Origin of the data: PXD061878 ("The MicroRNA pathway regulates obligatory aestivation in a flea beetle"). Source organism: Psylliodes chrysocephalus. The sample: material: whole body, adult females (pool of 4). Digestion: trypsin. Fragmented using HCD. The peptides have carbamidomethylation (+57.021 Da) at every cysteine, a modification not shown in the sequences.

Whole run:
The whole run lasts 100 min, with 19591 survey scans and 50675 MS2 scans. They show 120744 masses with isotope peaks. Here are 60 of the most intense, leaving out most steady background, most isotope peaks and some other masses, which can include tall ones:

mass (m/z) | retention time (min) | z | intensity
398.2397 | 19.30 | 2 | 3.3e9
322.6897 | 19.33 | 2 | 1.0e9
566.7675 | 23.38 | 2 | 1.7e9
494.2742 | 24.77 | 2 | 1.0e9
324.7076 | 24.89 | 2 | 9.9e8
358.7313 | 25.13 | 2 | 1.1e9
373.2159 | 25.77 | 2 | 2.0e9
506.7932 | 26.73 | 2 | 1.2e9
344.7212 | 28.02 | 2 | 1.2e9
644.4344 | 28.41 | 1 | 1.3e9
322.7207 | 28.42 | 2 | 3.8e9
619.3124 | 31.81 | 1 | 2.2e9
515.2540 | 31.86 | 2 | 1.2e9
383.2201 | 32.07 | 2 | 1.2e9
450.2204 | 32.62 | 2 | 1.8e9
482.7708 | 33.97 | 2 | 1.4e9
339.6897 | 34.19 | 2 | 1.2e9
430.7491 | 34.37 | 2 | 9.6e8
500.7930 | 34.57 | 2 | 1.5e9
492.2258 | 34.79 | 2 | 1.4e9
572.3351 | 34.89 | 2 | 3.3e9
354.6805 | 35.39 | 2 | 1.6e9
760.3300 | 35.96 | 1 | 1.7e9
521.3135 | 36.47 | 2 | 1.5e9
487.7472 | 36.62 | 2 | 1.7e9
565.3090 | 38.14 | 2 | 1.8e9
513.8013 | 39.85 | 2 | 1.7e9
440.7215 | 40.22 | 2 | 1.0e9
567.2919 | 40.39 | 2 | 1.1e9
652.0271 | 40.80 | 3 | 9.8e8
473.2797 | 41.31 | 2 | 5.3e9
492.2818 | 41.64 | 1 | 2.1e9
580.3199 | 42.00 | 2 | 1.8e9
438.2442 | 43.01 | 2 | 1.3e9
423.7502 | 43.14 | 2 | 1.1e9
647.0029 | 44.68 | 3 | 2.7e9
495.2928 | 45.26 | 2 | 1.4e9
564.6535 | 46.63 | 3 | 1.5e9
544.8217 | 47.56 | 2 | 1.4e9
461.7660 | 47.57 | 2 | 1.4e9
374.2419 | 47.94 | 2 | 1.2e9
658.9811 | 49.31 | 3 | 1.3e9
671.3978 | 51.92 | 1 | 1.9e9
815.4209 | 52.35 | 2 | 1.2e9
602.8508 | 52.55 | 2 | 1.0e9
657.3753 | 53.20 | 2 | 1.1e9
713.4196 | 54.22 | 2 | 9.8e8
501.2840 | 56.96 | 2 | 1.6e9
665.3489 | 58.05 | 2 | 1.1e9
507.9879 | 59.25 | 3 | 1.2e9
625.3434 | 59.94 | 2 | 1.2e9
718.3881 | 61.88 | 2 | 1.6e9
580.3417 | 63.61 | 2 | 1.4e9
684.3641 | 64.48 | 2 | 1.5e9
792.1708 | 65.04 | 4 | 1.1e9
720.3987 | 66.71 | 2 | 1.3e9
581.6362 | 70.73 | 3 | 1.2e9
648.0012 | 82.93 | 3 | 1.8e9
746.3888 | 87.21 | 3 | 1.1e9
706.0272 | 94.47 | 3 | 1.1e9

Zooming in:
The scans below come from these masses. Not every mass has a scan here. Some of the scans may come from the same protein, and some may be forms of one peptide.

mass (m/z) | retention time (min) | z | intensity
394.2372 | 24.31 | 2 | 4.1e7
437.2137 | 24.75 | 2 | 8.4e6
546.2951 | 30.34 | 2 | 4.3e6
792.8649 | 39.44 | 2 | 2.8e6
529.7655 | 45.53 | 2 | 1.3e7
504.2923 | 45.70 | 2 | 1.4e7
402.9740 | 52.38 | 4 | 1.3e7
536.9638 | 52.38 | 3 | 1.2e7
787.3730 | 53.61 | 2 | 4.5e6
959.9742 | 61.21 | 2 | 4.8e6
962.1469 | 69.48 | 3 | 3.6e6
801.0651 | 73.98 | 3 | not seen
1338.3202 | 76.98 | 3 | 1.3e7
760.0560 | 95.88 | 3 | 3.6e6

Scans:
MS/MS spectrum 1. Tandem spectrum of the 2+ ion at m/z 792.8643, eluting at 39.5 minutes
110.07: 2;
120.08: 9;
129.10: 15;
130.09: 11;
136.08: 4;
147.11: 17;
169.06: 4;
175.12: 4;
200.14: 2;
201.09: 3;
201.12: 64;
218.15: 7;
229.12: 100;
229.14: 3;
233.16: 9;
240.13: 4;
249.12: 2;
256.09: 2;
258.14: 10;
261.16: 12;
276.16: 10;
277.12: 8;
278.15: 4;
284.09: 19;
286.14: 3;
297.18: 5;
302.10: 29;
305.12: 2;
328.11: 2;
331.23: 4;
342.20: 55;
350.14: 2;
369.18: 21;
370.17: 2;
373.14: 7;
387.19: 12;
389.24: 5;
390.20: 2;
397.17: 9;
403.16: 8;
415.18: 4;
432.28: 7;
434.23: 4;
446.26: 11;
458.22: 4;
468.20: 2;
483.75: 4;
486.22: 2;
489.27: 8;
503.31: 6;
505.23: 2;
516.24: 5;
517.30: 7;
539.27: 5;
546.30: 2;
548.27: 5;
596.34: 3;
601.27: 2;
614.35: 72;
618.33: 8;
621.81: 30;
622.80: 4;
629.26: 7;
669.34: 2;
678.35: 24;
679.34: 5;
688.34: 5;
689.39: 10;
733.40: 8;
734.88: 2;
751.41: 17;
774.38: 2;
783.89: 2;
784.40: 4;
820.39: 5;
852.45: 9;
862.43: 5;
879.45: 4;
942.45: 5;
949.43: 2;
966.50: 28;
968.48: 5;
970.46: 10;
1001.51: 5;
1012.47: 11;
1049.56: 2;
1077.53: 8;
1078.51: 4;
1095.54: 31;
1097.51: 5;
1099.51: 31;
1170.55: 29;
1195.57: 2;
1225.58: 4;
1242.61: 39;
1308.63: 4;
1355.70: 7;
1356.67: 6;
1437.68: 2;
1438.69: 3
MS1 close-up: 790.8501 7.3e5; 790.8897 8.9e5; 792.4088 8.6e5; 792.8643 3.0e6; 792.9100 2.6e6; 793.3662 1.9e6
Rank 1: EGDIASCYADATLAK
Reliability: 99%
Runners-up: -
Assigned peaks:
129.10: y1-H2O
130.09: y1-NH3
136.08: Y immonium
147.11: y1
169.06: b2-H2O
200.14: y2-H2O
201.12: y2-NH3
218.15: y2
284.09: b3-H2O
286.14: GDI internal
302.10: b3
331.23: y3
350.14: YAD internal
387.19: a4
397.17: b4-H2O
415.18: b4
432.28: y4
458.22: a5
468.20: b5-H2O
486.22: b5
503.31: y5
618.33: y6
689.39: y7
852.45: y8
1012.47: y9
1099.51: y10
1170.55: y11
1437.68: y14-H2O

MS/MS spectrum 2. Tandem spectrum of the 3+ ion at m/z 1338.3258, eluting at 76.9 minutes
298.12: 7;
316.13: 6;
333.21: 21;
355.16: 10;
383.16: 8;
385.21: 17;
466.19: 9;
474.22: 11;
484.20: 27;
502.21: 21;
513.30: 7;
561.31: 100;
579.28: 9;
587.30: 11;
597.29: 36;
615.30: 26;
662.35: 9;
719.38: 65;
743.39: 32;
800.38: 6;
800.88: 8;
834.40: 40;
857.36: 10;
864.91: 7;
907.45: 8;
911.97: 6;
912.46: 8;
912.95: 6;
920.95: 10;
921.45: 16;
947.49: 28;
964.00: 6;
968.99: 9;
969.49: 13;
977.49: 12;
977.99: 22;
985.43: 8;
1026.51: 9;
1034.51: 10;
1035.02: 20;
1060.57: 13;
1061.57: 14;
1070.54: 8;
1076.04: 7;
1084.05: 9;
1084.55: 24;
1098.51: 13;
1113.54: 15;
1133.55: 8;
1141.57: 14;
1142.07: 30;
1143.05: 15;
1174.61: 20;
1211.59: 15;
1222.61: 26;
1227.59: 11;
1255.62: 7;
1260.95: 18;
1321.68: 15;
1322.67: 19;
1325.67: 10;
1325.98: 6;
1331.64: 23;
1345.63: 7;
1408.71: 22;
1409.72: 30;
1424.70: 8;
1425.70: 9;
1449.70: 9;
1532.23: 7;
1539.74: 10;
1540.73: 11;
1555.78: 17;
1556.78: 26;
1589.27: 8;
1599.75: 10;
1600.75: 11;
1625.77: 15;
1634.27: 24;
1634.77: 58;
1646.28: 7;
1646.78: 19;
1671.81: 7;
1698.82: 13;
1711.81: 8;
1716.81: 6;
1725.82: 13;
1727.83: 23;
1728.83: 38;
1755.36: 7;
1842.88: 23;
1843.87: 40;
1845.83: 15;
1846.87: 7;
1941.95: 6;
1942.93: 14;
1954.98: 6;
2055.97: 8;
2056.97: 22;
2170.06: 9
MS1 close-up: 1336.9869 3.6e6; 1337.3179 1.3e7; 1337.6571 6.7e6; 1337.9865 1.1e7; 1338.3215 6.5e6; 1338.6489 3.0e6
Rank 1: no peptide assigned

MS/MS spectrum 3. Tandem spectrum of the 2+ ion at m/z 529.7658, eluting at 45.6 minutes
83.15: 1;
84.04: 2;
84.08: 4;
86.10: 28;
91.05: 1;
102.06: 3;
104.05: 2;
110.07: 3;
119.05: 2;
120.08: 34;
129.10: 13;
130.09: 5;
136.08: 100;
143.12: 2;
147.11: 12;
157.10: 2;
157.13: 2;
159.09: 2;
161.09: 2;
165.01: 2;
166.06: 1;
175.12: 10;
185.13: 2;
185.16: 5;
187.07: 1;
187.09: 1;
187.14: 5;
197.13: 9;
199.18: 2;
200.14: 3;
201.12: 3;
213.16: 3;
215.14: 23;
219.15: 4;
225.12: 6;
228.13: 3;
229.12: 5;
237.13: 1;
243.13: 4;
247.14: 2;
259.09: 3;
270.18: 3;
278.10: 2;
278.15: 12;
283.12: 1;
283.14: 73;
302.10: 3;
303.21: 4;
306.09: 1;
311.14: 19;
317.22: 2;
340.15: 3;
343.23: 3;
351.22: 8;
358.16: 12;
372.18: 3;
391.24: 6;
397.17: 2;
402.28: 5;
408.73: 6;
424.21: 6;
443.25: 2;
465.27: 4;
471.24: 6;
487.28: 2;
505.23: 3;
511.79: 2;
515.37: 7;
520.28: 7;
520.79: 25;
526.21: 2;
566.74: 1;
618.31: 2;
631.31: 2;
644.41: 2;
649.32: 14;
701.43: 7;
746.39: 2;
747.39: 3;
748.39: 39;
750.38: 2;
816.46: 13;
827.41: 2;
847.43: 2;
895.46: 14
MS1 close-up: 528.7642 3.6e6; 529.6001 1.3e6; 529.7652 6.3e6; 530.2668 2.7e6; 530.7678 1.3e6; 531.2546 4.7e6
Rank 1: YFVEEIMK
Reliability: 99%
Runners-up: -
Assigned peaks:
84.04: E-H2O immonium
84.08: K-NH3 immonium
86.10: L/I immonium
102.06: E immonium
104.05: M immonium
120.08: F immonium
129.10: y1-H2O
130.09: y1-NH3
136.08: Y immonium
147.11: y1
201.12: VE-CO internal
215.14: EI-CO internal
219.15: FV-CO internal
225.12: EI-H2O internal
229.12: VE internal
243.13: EI internal
247.14: FV internal
259.09: EE internal
278.15: y2
283.14: a2
311.14: b2
340.15: VEE-H2O internal
358.16: VEE internal
372.18: EEI internal
391.24: y3
471.24: VEEI internal
505.23: FVEE internal
520.28: y4
631.31: y5-H2O
649.32: y5
748.39: y6
895.46: y7

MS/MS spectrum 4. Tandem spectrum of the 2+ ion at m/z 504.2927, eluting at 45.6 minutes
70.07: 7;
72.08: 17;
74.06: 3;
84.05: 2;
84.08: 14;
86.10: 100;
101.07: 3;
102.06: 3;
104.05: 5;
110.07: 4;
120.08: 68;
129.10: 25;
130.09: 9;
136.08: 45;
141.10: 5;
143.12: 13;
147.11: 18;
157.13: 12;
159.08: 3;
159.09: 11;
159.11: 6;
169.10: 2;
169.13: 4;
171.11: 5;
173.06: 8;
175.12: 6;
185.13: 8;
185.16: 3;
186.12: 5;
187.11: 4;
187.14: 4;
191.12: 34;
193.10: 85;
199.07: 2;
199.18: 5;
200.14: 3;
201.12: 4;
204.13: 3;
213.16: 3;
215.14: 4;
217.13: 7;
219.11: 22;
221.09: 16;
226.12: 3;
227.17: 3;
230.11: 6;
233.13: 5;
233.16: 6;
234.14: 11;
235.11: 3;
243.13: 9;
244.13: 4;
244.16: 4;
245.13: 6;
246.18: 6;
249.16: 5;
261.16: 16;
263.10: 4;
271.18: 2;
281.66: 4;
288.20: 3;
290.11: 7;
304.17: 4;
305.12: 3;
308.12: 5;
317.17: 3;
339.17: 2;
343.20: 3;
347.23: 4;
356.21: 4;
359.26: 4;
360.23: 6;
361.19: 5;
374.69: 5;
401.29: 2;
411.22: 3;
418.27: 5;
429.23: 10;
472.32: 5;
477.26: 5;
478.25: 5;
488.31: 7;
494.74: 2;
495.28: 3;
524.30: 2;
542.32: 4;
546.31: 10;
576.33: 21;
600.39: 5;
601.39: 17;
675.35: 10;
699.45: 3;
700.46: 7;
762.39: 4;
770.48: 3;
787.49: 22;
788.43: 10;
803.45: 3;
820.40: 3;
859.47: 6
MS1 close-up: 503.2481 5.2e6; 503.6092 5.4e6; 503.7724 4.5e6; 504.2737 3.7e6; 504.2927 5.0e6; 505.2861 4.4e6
Rank 1: GYSVLEIVK
Reliability: 99%
Runners-up: -
Assigned peaks:
72.08: V immonium
84.05: E-H2O immonium
84.08: K-NH3 immonium
86.10: L/I immonium
102.06: E immonium
129.10: y1-H2O
130.09: y1-NH3
136.08: Y immonium
147.11: y1
193.10: a2
221.09: b2
246.18: y2
290.11: b3-H2O
308.12: b3
359.26: y3
429.23: SVLE internal
488.31: y4
495.28: prec-H2O(2+)
601.39: y5
700.46: y6
787.49: y7

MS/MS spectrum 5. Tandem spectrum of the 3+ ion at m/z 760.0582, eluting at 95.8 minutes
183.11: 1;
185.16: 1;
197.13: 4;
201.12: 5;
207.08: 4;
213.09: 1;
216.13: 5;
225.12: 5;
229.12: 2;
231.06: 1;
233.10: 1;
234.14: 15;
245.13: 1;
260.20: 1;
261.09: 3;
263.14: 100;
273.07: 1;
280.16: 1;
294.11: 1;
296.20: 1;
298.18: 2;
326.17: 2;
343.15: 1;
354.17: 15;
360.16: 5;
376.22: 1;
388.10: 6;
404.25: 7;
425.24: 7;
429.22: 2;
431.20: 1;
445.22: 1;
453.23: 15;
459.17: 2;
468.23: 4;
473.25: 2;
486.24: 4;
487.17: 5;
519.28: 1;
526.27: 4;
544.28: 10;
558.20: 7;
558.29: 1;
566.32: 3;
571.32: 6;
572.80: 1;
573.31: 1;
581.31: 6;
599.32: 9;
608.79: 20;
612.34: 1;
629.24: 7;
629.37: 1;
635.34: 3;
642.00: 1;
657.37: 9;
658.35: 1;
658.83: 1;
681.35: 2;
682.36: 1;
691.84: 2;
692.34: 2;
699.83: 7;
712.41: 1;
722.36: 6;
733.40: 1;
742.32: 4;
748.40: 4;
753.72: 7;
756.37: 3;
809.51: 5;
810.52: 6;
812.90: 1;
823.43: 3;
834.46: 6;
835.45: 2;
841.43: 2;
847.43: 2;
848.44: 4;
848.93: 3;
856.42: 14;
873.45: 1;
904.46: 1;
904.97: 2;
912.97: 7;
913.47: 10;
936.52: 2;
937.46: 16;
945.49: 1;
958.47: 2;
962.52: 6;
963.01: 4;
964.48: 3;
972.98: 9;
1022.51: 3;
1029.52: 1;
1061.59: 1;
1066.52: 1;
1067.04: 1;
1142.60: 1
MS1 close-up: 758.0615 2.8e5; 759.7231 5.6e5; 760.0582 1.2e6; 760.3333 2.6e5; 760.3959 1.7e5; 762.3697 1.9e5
Rank 1: unknown

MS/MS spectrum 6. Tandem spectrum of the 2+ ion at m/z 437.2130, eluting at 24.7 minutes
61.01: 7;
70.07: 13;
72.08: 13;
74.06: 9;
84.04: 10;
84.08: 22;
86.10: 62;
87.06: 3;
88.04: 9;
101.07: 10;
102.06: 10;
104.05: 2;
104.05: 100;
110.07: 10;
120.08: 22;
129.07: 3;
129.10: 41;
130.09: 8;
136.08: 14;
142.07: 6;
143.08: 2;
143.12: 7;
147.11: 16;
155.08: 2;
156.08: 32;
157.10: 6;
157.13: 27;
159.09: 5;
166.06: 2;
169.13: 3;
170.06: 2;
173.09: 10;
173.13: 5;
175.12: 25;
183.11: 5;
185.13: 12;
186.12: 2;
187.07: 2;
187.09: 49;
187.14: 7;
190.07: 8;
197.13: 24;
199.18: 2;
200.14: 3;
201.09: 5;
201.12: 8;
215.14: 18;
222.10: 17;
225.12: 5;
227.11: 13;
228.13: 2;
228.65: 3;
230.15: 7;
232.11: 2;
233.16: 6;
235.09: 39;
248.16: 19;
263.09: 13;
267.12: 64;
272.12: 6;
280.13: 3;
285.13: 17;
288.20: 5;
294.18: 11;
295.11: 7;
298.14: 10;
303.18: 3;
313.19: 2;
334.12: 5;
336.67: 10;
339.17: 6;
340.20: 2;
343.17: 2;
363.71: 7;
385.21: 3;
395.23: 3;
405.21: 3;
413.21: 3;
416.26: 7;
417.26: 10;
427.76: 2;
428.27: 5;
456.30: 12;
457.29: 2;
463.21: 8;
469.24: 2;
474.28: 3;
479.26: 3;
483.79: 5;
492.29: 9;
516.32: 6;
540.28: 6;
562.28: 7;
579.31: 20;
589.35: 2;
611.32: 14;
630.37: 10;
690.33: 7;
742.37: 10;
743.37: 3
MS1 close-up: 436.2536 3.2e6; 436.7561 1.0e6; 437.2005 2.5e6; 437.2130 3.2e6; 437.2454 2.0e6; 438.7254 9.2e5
Rank 1: MYSPTFK
Reliability: 99%
Runners-up: -
Assigned peaks:
70.07: P immonium
74.06: T immonium
84.08: K-NH3 immonium
104.05: M immonium
120.08: F immonium
129.10: y1-H2O
130.09: y1-NH3
136.08: Y immonium
147.11: y1
267.12: a2
294.18: y2
295.11: b2
395.23: y3
492.29: y4
562.28: y5-NH3
579.31: y5
742.37: y6

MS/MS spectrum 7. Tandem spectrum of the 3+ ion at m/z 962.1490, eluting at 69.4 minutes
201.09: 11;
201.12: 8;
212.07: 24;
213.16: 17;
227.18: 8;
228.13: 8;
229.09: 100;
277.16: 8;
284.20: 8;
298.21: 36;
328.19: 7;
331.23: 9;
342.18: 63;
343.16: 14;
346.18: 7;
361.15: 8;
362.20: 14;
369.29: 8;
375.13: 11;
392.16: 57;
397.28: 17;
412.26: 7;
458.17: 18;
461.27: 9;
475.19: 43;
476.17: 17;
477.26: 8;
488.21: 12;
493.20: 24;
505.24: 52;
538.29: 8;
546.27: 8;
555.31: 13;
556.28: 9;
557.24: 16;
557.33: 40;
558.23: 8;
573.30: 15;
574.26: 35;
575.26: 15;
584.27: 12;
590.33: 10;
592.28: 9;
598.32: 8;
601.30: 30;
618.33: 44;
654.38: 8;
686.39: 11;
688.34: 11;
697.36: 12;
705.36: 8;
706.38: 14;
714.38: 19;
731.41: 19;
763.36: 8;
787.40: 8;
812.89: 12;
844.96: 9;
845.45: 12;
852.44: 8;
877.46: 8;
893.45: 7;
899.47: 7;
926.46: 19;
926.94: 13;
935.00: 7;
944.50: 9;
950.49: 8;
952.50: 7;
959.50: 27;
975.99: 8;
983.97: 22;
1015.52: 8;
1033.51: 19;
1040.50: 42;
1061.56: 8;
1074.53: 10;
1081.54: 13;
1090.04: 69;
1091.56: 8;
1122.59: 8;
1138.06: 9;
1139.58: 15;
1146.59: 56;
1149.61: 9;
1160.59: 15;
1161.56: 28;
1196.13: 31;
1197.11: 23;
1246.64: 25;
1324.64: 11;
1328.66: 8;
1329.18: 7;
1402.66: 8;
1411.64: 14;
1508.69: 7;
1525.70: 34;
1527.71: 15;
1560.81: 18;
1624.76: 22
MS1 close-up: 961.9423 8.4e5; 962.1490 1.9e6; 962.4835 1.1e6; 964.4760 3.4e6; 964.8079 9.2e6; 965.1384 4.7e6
Rank 1: NNYTVIVLDNLVNSYSDGGCKPEALK via the M+1 peak
Reliability: 99%
Runners-up: -
Assigned peaks:
201.09: EA internal
201.12: TV internal
212.07: b2-NH3
213.16: VI internal
228.13: NL internal
229.09: b2
328.19: VLD internal
331.23: y3
343.16: LDN internal
375.13: b3-NH3
392.16: b3
475.19: b4-H2O
476.17: b4-NH3
493.20: b4
557.33: y5
574.26: b5-H2O
575.26: b5-NH3
592.28: b5
688.34: b6-NH3
705.36: b6
763.36: y14(2+)
787.40: b7-NH3
812.89: y15(2+)
845.45: y7
926.46: y17(2+)
959.50: y9
983.97: y18(2+)
1015.52: b9-NH3
1040.50: y19(2+)
1074.53: y10
1081.54: y20-NH3(2+)
1090.04: y20(2+)
1138.06: y21-NH3(2+)
1146.59: b10
1161.56: y11
1196.13: y22(2+)
1246.64: y23(2+)
1324.64: y12
1411.64: y13
1508.69: y14-NH3
1525.70: y14
1624.76: y15

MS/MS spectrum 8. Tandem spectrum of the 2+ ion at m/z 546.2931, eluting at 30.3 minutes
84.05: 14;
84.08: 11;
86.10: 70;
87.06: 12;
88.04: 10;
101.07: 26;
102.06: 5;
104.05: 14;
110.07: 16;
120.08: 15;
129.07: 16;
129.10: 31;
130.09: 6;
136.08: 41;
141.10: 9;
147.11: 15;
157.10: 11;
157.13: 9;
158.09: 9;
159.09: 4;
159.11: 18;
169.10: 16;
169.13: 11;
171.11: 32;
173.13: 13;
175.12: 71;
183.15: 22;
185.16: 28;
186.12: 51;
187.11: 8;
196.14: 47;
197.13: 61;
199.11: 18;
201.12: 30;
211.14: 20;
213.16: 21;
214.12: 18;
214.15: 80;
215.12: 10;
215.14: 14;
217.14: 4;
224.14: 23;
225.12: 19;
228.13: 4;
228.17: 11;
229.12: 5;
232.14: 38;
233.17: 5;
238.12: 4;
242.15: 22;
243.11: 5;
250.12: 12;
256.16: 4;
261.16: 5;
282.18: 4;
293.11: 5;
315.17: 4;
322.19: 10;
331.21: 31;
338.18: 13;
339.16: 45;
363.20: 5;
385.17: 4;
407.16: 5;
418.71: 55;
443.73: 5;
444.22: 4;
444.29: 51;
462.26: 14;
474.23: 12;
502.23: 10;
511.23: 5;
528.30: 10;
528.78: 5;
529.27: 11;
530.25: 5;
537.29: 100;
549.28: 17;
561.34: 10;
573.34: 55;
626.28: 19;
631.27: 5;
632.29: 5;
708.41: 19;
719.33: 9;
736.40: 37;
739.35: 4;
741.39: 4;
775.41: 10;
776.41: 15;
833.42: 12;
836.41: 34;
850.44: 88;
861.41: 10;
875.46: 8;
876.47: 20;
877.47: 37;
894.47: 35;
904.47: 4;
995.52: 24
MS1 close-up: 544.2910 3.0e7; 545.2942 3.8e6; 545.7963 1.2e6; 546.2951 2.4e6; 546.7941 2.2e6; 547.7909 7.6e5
Rank 1: QINYEIVGR
Reliability: 90%
Runners-up: -
Assigned peaks:
84.05: E-H2O immonium
86.10: L/I immonium
87.06: N immonium
101.07: a1
102.06: E immonium
129.10: VG-CO internal
136.08: Y immonium
157.10: VG internal
158.09: y1-NH3
175.12: y1
185.16: IV-CO internal
213.16: IV internal
214.15: a2
215.12: y2-NH3
224.14: b2-H2O
225.12: b2-NH3
228.13: IN internal
232.14: y2
242.15: b2
293.11: YE internal
331.21: y3
338.18: b3-H2O
339.16: b3-NH3
407.16: NYE internal
444.29: y4
502.23: b4-NH3
537.29: prec-H2O(2+)
573.34: y5
631.27: b5-NH3
736.40: y6
833.42: y7-NH3
850.44: y7

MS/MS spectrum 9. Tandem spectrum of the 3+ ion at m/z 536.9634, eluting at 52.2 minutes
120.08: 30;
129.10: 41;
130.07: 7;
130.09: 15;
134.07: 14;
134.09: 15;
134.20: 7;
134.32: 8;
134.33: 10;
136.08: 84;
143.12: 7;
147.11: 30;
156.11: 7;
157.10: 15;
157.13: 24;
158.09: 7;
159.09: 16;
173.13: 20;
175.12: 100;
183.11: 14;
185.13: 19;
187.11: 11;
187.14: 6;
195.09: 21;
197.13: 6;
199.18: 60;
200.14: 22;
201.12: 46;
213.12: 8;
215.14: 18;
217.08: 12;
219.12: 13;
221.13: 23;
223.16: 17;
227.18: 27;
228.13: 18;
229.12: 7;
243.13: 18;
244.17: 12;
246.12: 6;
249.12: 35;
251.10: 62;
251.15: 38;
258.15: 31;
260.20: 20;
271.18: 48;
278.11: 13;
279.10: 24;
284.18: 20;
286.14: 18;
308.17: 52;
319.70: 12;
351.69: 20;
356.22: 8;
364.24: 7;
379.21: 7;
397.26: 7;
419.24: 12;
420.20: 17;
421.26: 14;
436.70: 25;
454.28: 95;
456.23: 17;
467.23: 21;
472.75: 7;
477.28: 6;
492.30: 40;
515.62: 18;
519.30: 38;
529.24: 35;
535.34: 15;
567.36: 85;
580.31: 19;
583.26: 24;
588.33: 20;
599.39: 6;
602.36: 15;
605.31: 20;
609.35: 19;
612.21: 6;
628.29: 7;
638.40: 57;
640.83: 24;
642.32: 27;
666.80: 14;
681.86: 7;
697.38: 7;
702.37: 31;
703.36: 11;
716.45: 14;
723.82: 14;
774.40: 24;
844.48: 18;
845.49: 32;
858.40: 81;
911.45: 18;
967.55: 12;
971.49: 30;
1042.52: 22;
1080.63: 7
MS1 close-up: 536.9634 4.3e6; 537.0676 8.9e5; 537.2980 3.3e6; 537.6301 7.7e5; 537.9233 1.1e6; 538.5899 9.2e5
Rank 1: DYIHITDLAIGHLK
Reliability: 99%
Runners-up: -
Assigned peaks:
129.10: y1-H2O
130.09: y1-NH3
136.08: Y immonium
147.11: y1
251.10: a2
260.20: y2
279.10: b2
284.18: y5(2+)
308.17: IGH internal
319.70: y6(2+)
364.24: IHI internal
379.21: AIGH internal
397.26: y3
421.26: IGHL internal
454.28: y4
529.24: b4
567.36: y5
609.35: y11(2+)
638.40: y6
642.32: b5
858.40: b7
967.55: y9
971.49: b8
1042.52: b9
1080.63: y10

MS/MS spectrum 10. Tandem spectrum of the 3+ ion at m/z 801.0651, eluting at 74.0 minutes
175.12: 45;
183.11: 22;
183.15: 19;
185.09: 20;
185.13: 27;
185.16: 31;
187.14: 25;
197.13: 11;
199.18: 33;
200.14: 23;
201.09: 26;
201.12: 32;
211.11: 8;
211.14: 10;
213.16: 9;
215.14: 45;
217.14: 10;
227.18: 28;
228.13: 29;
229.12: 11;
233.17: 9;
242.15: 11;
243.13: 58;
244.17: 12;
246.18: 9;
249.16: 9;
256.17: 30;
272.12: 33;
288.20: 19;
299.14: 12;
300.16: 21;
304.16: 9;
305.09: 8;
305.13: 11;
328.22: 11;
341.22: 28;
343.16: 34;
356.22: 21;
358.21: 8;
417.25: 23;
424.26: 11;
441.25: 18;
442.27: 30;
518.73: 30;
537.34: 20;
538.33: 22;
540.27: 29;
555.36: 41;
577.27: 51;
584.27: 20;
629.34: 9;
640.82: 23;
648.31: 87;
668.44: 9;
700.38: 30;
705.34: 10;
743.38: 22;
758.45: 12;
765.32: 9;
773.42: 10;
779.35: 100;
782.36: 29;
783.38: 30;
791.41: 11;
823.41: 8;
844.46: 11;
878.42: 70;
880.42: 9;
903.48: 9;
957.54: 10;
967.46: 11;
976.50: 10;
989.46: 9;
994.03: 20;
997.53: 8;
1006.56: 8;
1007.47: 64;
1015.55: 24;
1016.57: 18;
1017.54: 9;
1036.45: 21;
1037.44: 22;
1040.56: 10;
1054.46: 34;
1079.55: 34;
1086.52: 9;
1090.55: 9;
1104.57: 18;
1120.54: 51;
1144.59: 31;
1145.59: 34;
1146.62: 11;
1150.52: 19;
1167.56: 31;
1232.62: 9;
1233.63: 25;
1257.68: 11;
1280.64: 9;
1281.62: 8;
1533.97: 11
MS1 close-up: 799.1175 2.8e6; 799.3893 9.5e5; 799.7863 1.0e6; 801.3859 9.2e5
Rank 1: YYQNNVGGSAILLEVMACNGVK via the M+1 peak
Reliability: 99%
Runners-up: -
Assigned peaks:
246.18: y2
299.14: a2
356.22: LLE internal
417.25: y4
577.27: y5
648.31: y6
700.38: y13-H2O(2+)
765.32: b6-NH3
779.35: y7
782.36: b6
878.42: y8
989.46: y9-H2O
1007.47: y9
1036.45: b10-H2O
1037.44: b10-NH3
1054.46: b10
1120.54: y10
1150.52: b11-NH3
1167.56: b11
1233.63: y11
1280.64: b12

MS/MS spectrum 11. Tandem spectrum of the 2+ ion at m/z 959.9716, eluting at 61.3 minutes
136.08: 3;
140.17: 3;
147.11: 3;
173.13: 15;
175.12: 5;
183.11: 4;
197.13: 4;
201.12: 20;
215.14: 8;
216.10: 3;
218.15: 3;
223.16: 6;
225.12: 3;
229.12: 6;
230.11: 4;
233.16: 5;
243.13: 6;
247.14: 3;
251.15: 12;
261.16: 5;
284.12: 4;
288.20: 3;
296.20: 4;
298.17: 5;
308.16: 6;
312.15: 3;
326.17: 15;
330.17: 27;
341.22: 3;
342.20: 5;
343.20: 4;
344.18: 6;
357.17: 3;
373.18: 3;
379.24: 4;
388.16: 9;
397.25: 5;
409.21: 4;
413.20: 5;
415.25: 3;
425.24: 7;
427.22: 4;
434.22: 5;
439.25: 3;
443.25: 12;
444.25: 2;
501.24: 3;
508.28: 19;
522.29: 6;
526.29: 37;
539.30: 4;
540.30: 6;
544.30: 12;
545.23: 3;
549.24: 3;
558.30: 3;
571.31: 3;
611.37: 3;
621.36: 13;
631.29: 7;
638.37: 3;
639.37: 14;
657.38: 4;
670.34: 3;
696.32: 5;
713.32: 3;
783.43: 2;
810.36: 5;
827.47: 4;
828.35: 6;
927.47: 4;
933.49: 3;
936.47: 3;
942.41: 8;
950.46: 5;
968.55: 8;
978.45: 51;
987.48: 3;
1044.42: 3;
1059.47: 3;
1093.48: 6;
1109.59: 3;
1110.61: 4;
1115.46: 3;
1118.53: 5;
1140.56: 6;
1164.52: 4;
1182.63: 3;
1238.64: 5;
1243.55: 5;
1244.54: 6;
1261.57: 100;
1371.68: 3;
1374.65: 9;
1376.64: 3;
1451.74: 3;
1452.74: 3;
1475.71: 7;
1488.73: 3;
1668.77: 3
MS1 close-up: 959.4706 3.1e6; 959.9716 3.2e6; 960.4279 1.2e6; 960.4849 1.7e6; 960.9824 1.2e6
Rank 1: no reliable match

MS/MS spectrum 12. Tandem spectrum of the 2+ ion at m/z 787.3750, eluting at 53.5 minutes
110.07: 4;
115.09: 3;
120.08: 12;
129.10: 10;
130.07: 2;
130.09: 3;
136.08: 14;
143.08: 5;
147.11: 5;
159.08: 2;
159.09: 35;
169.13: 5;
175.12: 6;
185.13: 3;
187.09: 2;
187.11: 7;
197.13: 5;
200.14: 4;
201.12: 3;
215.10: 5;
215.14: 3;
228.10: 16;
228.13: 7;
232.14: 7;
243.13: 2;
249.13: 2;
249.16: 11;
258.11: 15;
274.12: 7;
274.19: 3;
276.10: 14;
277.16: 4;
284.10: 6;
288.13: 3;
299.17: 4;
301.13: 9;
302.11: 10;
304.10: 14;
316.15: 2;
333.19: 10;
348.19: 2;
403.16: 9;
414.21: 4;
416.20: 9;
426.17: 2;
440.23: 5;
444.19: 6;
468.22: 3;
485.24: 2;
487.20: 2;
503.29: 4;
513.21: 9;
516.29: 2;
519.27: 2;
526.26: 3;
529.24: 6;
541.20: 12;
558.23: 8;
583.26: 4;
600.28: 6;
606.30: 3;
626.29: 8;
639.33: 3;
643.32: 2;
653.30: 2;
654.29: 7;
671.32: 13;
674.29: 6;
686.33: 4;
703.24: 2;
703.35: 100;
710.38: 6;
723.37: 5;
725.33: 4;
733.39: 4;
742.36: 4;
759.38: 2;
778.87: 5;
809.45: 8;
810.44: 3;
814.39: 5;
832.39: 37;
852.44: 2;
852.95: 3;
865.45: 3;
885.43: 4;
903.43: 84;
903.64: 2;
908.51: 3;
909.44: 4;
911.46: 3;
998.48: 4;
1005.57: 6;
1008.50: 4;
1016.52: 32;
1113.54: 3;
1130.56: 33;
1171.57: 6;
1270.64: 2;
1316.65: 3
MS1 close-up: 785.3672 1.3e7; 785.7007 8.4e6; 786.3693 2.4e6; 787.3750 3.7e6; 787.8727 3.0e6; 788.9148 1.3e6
Rank 1: AADWNLAEPSWTGR
Reliability: 99%
Runners-up: -
Assigned peaks:
115.09: a2
143.08: b2
159.08: TG internal
159.09: W immonium
175.12: y1
185.13: LA internal
200.14: NL-CO internal
228.13: NL internal
232.14: y2
258.11: b3
274.12: SW internal
288.13: WT internal
299.17: NLA internal
301.13: WN internal
302.11: DW internal
333.19: y3
414.21: WNL internal
426.17: b4-H2O
444.19: b4
519.27: y4
529.24: DWNL internal
541.20: b5-NH3
558.23: b5
606.30: y5
643.32: a6
653.30: b6-H2O
654.29: b6-NH3
671.32: b6
686.33: y6-NH3
703.35: y6
742.36: b7
778.87: prec-NH3(2+)
814.39: y7-H2O
832.39: y7
885.43: y8-H2O
903.43: y8
1016.52: y9
1113.54: y10-NH3
1130.56: y10
1316.65: y11

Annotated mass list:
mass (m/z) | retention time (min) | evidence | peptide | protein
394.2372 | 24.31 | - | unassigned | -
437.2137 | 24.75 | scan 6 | MYSPTFK | UDP-glucose 4-epimerase (A0A9P0D273)
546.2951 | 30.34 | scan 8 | QINYEIVGR | UDP-glucose 4-epimerase (A0A9P0D273)
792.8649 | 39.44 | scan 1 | EGDIASCYADATLAK | UDP-glucose 4-epimerase (A0A9P0D273)
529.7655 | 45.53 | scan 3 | YFVEEIMK | UDP-glucose 4-epimerase (A0A9P0D273)
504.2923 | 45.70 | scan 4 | GYSVLEIVK | UDP-glucose 4-epimerase (A0A9P0D273)
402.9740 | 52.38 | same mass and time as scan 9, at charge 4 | DYIHITDLAIGHLK | UDP-glucose 4-epimerase (A0A9P0D273)
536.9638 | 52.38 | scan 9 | DYIHITDLAIGHLK | UDP-glucose 4-epimerase (A0A9P0D273)
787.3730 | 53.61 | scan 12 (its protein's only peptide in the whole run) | AADWNLAEPSWTGR | NECAP PHear domain-containing protein (A0A9P0CIY7) (rests on one peptide)
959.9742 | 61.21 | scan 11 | unassigned | -
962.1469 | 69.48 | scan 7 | NNYTVIVLDNLVNSYSDGGCKPEALK via the M+1 peak | UDP-glucose 4-epimerase (A0A9P0D273)
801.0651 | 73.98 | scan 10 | YYQNNVGGSAILLEVMACNGVK via the M+1 peak | UDP-glucose 4-epimerase (A0A9P0D273)
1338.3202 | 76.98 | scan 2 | unassigned | -
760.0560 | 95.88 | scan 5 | unassigned | -

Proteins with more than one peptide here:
- Scans 1, 3, 4, 6, 7, 8, 9 and 10: 8 peptides of UDP-glucose 4-epimerase (PSYICH_LOCUS11013, A0A9P0D273). These scans cover residues 61-86, 140-161, 199-206, 277-290, 295-301, 313-321, 330-338 and 340-354 of its 387 residues.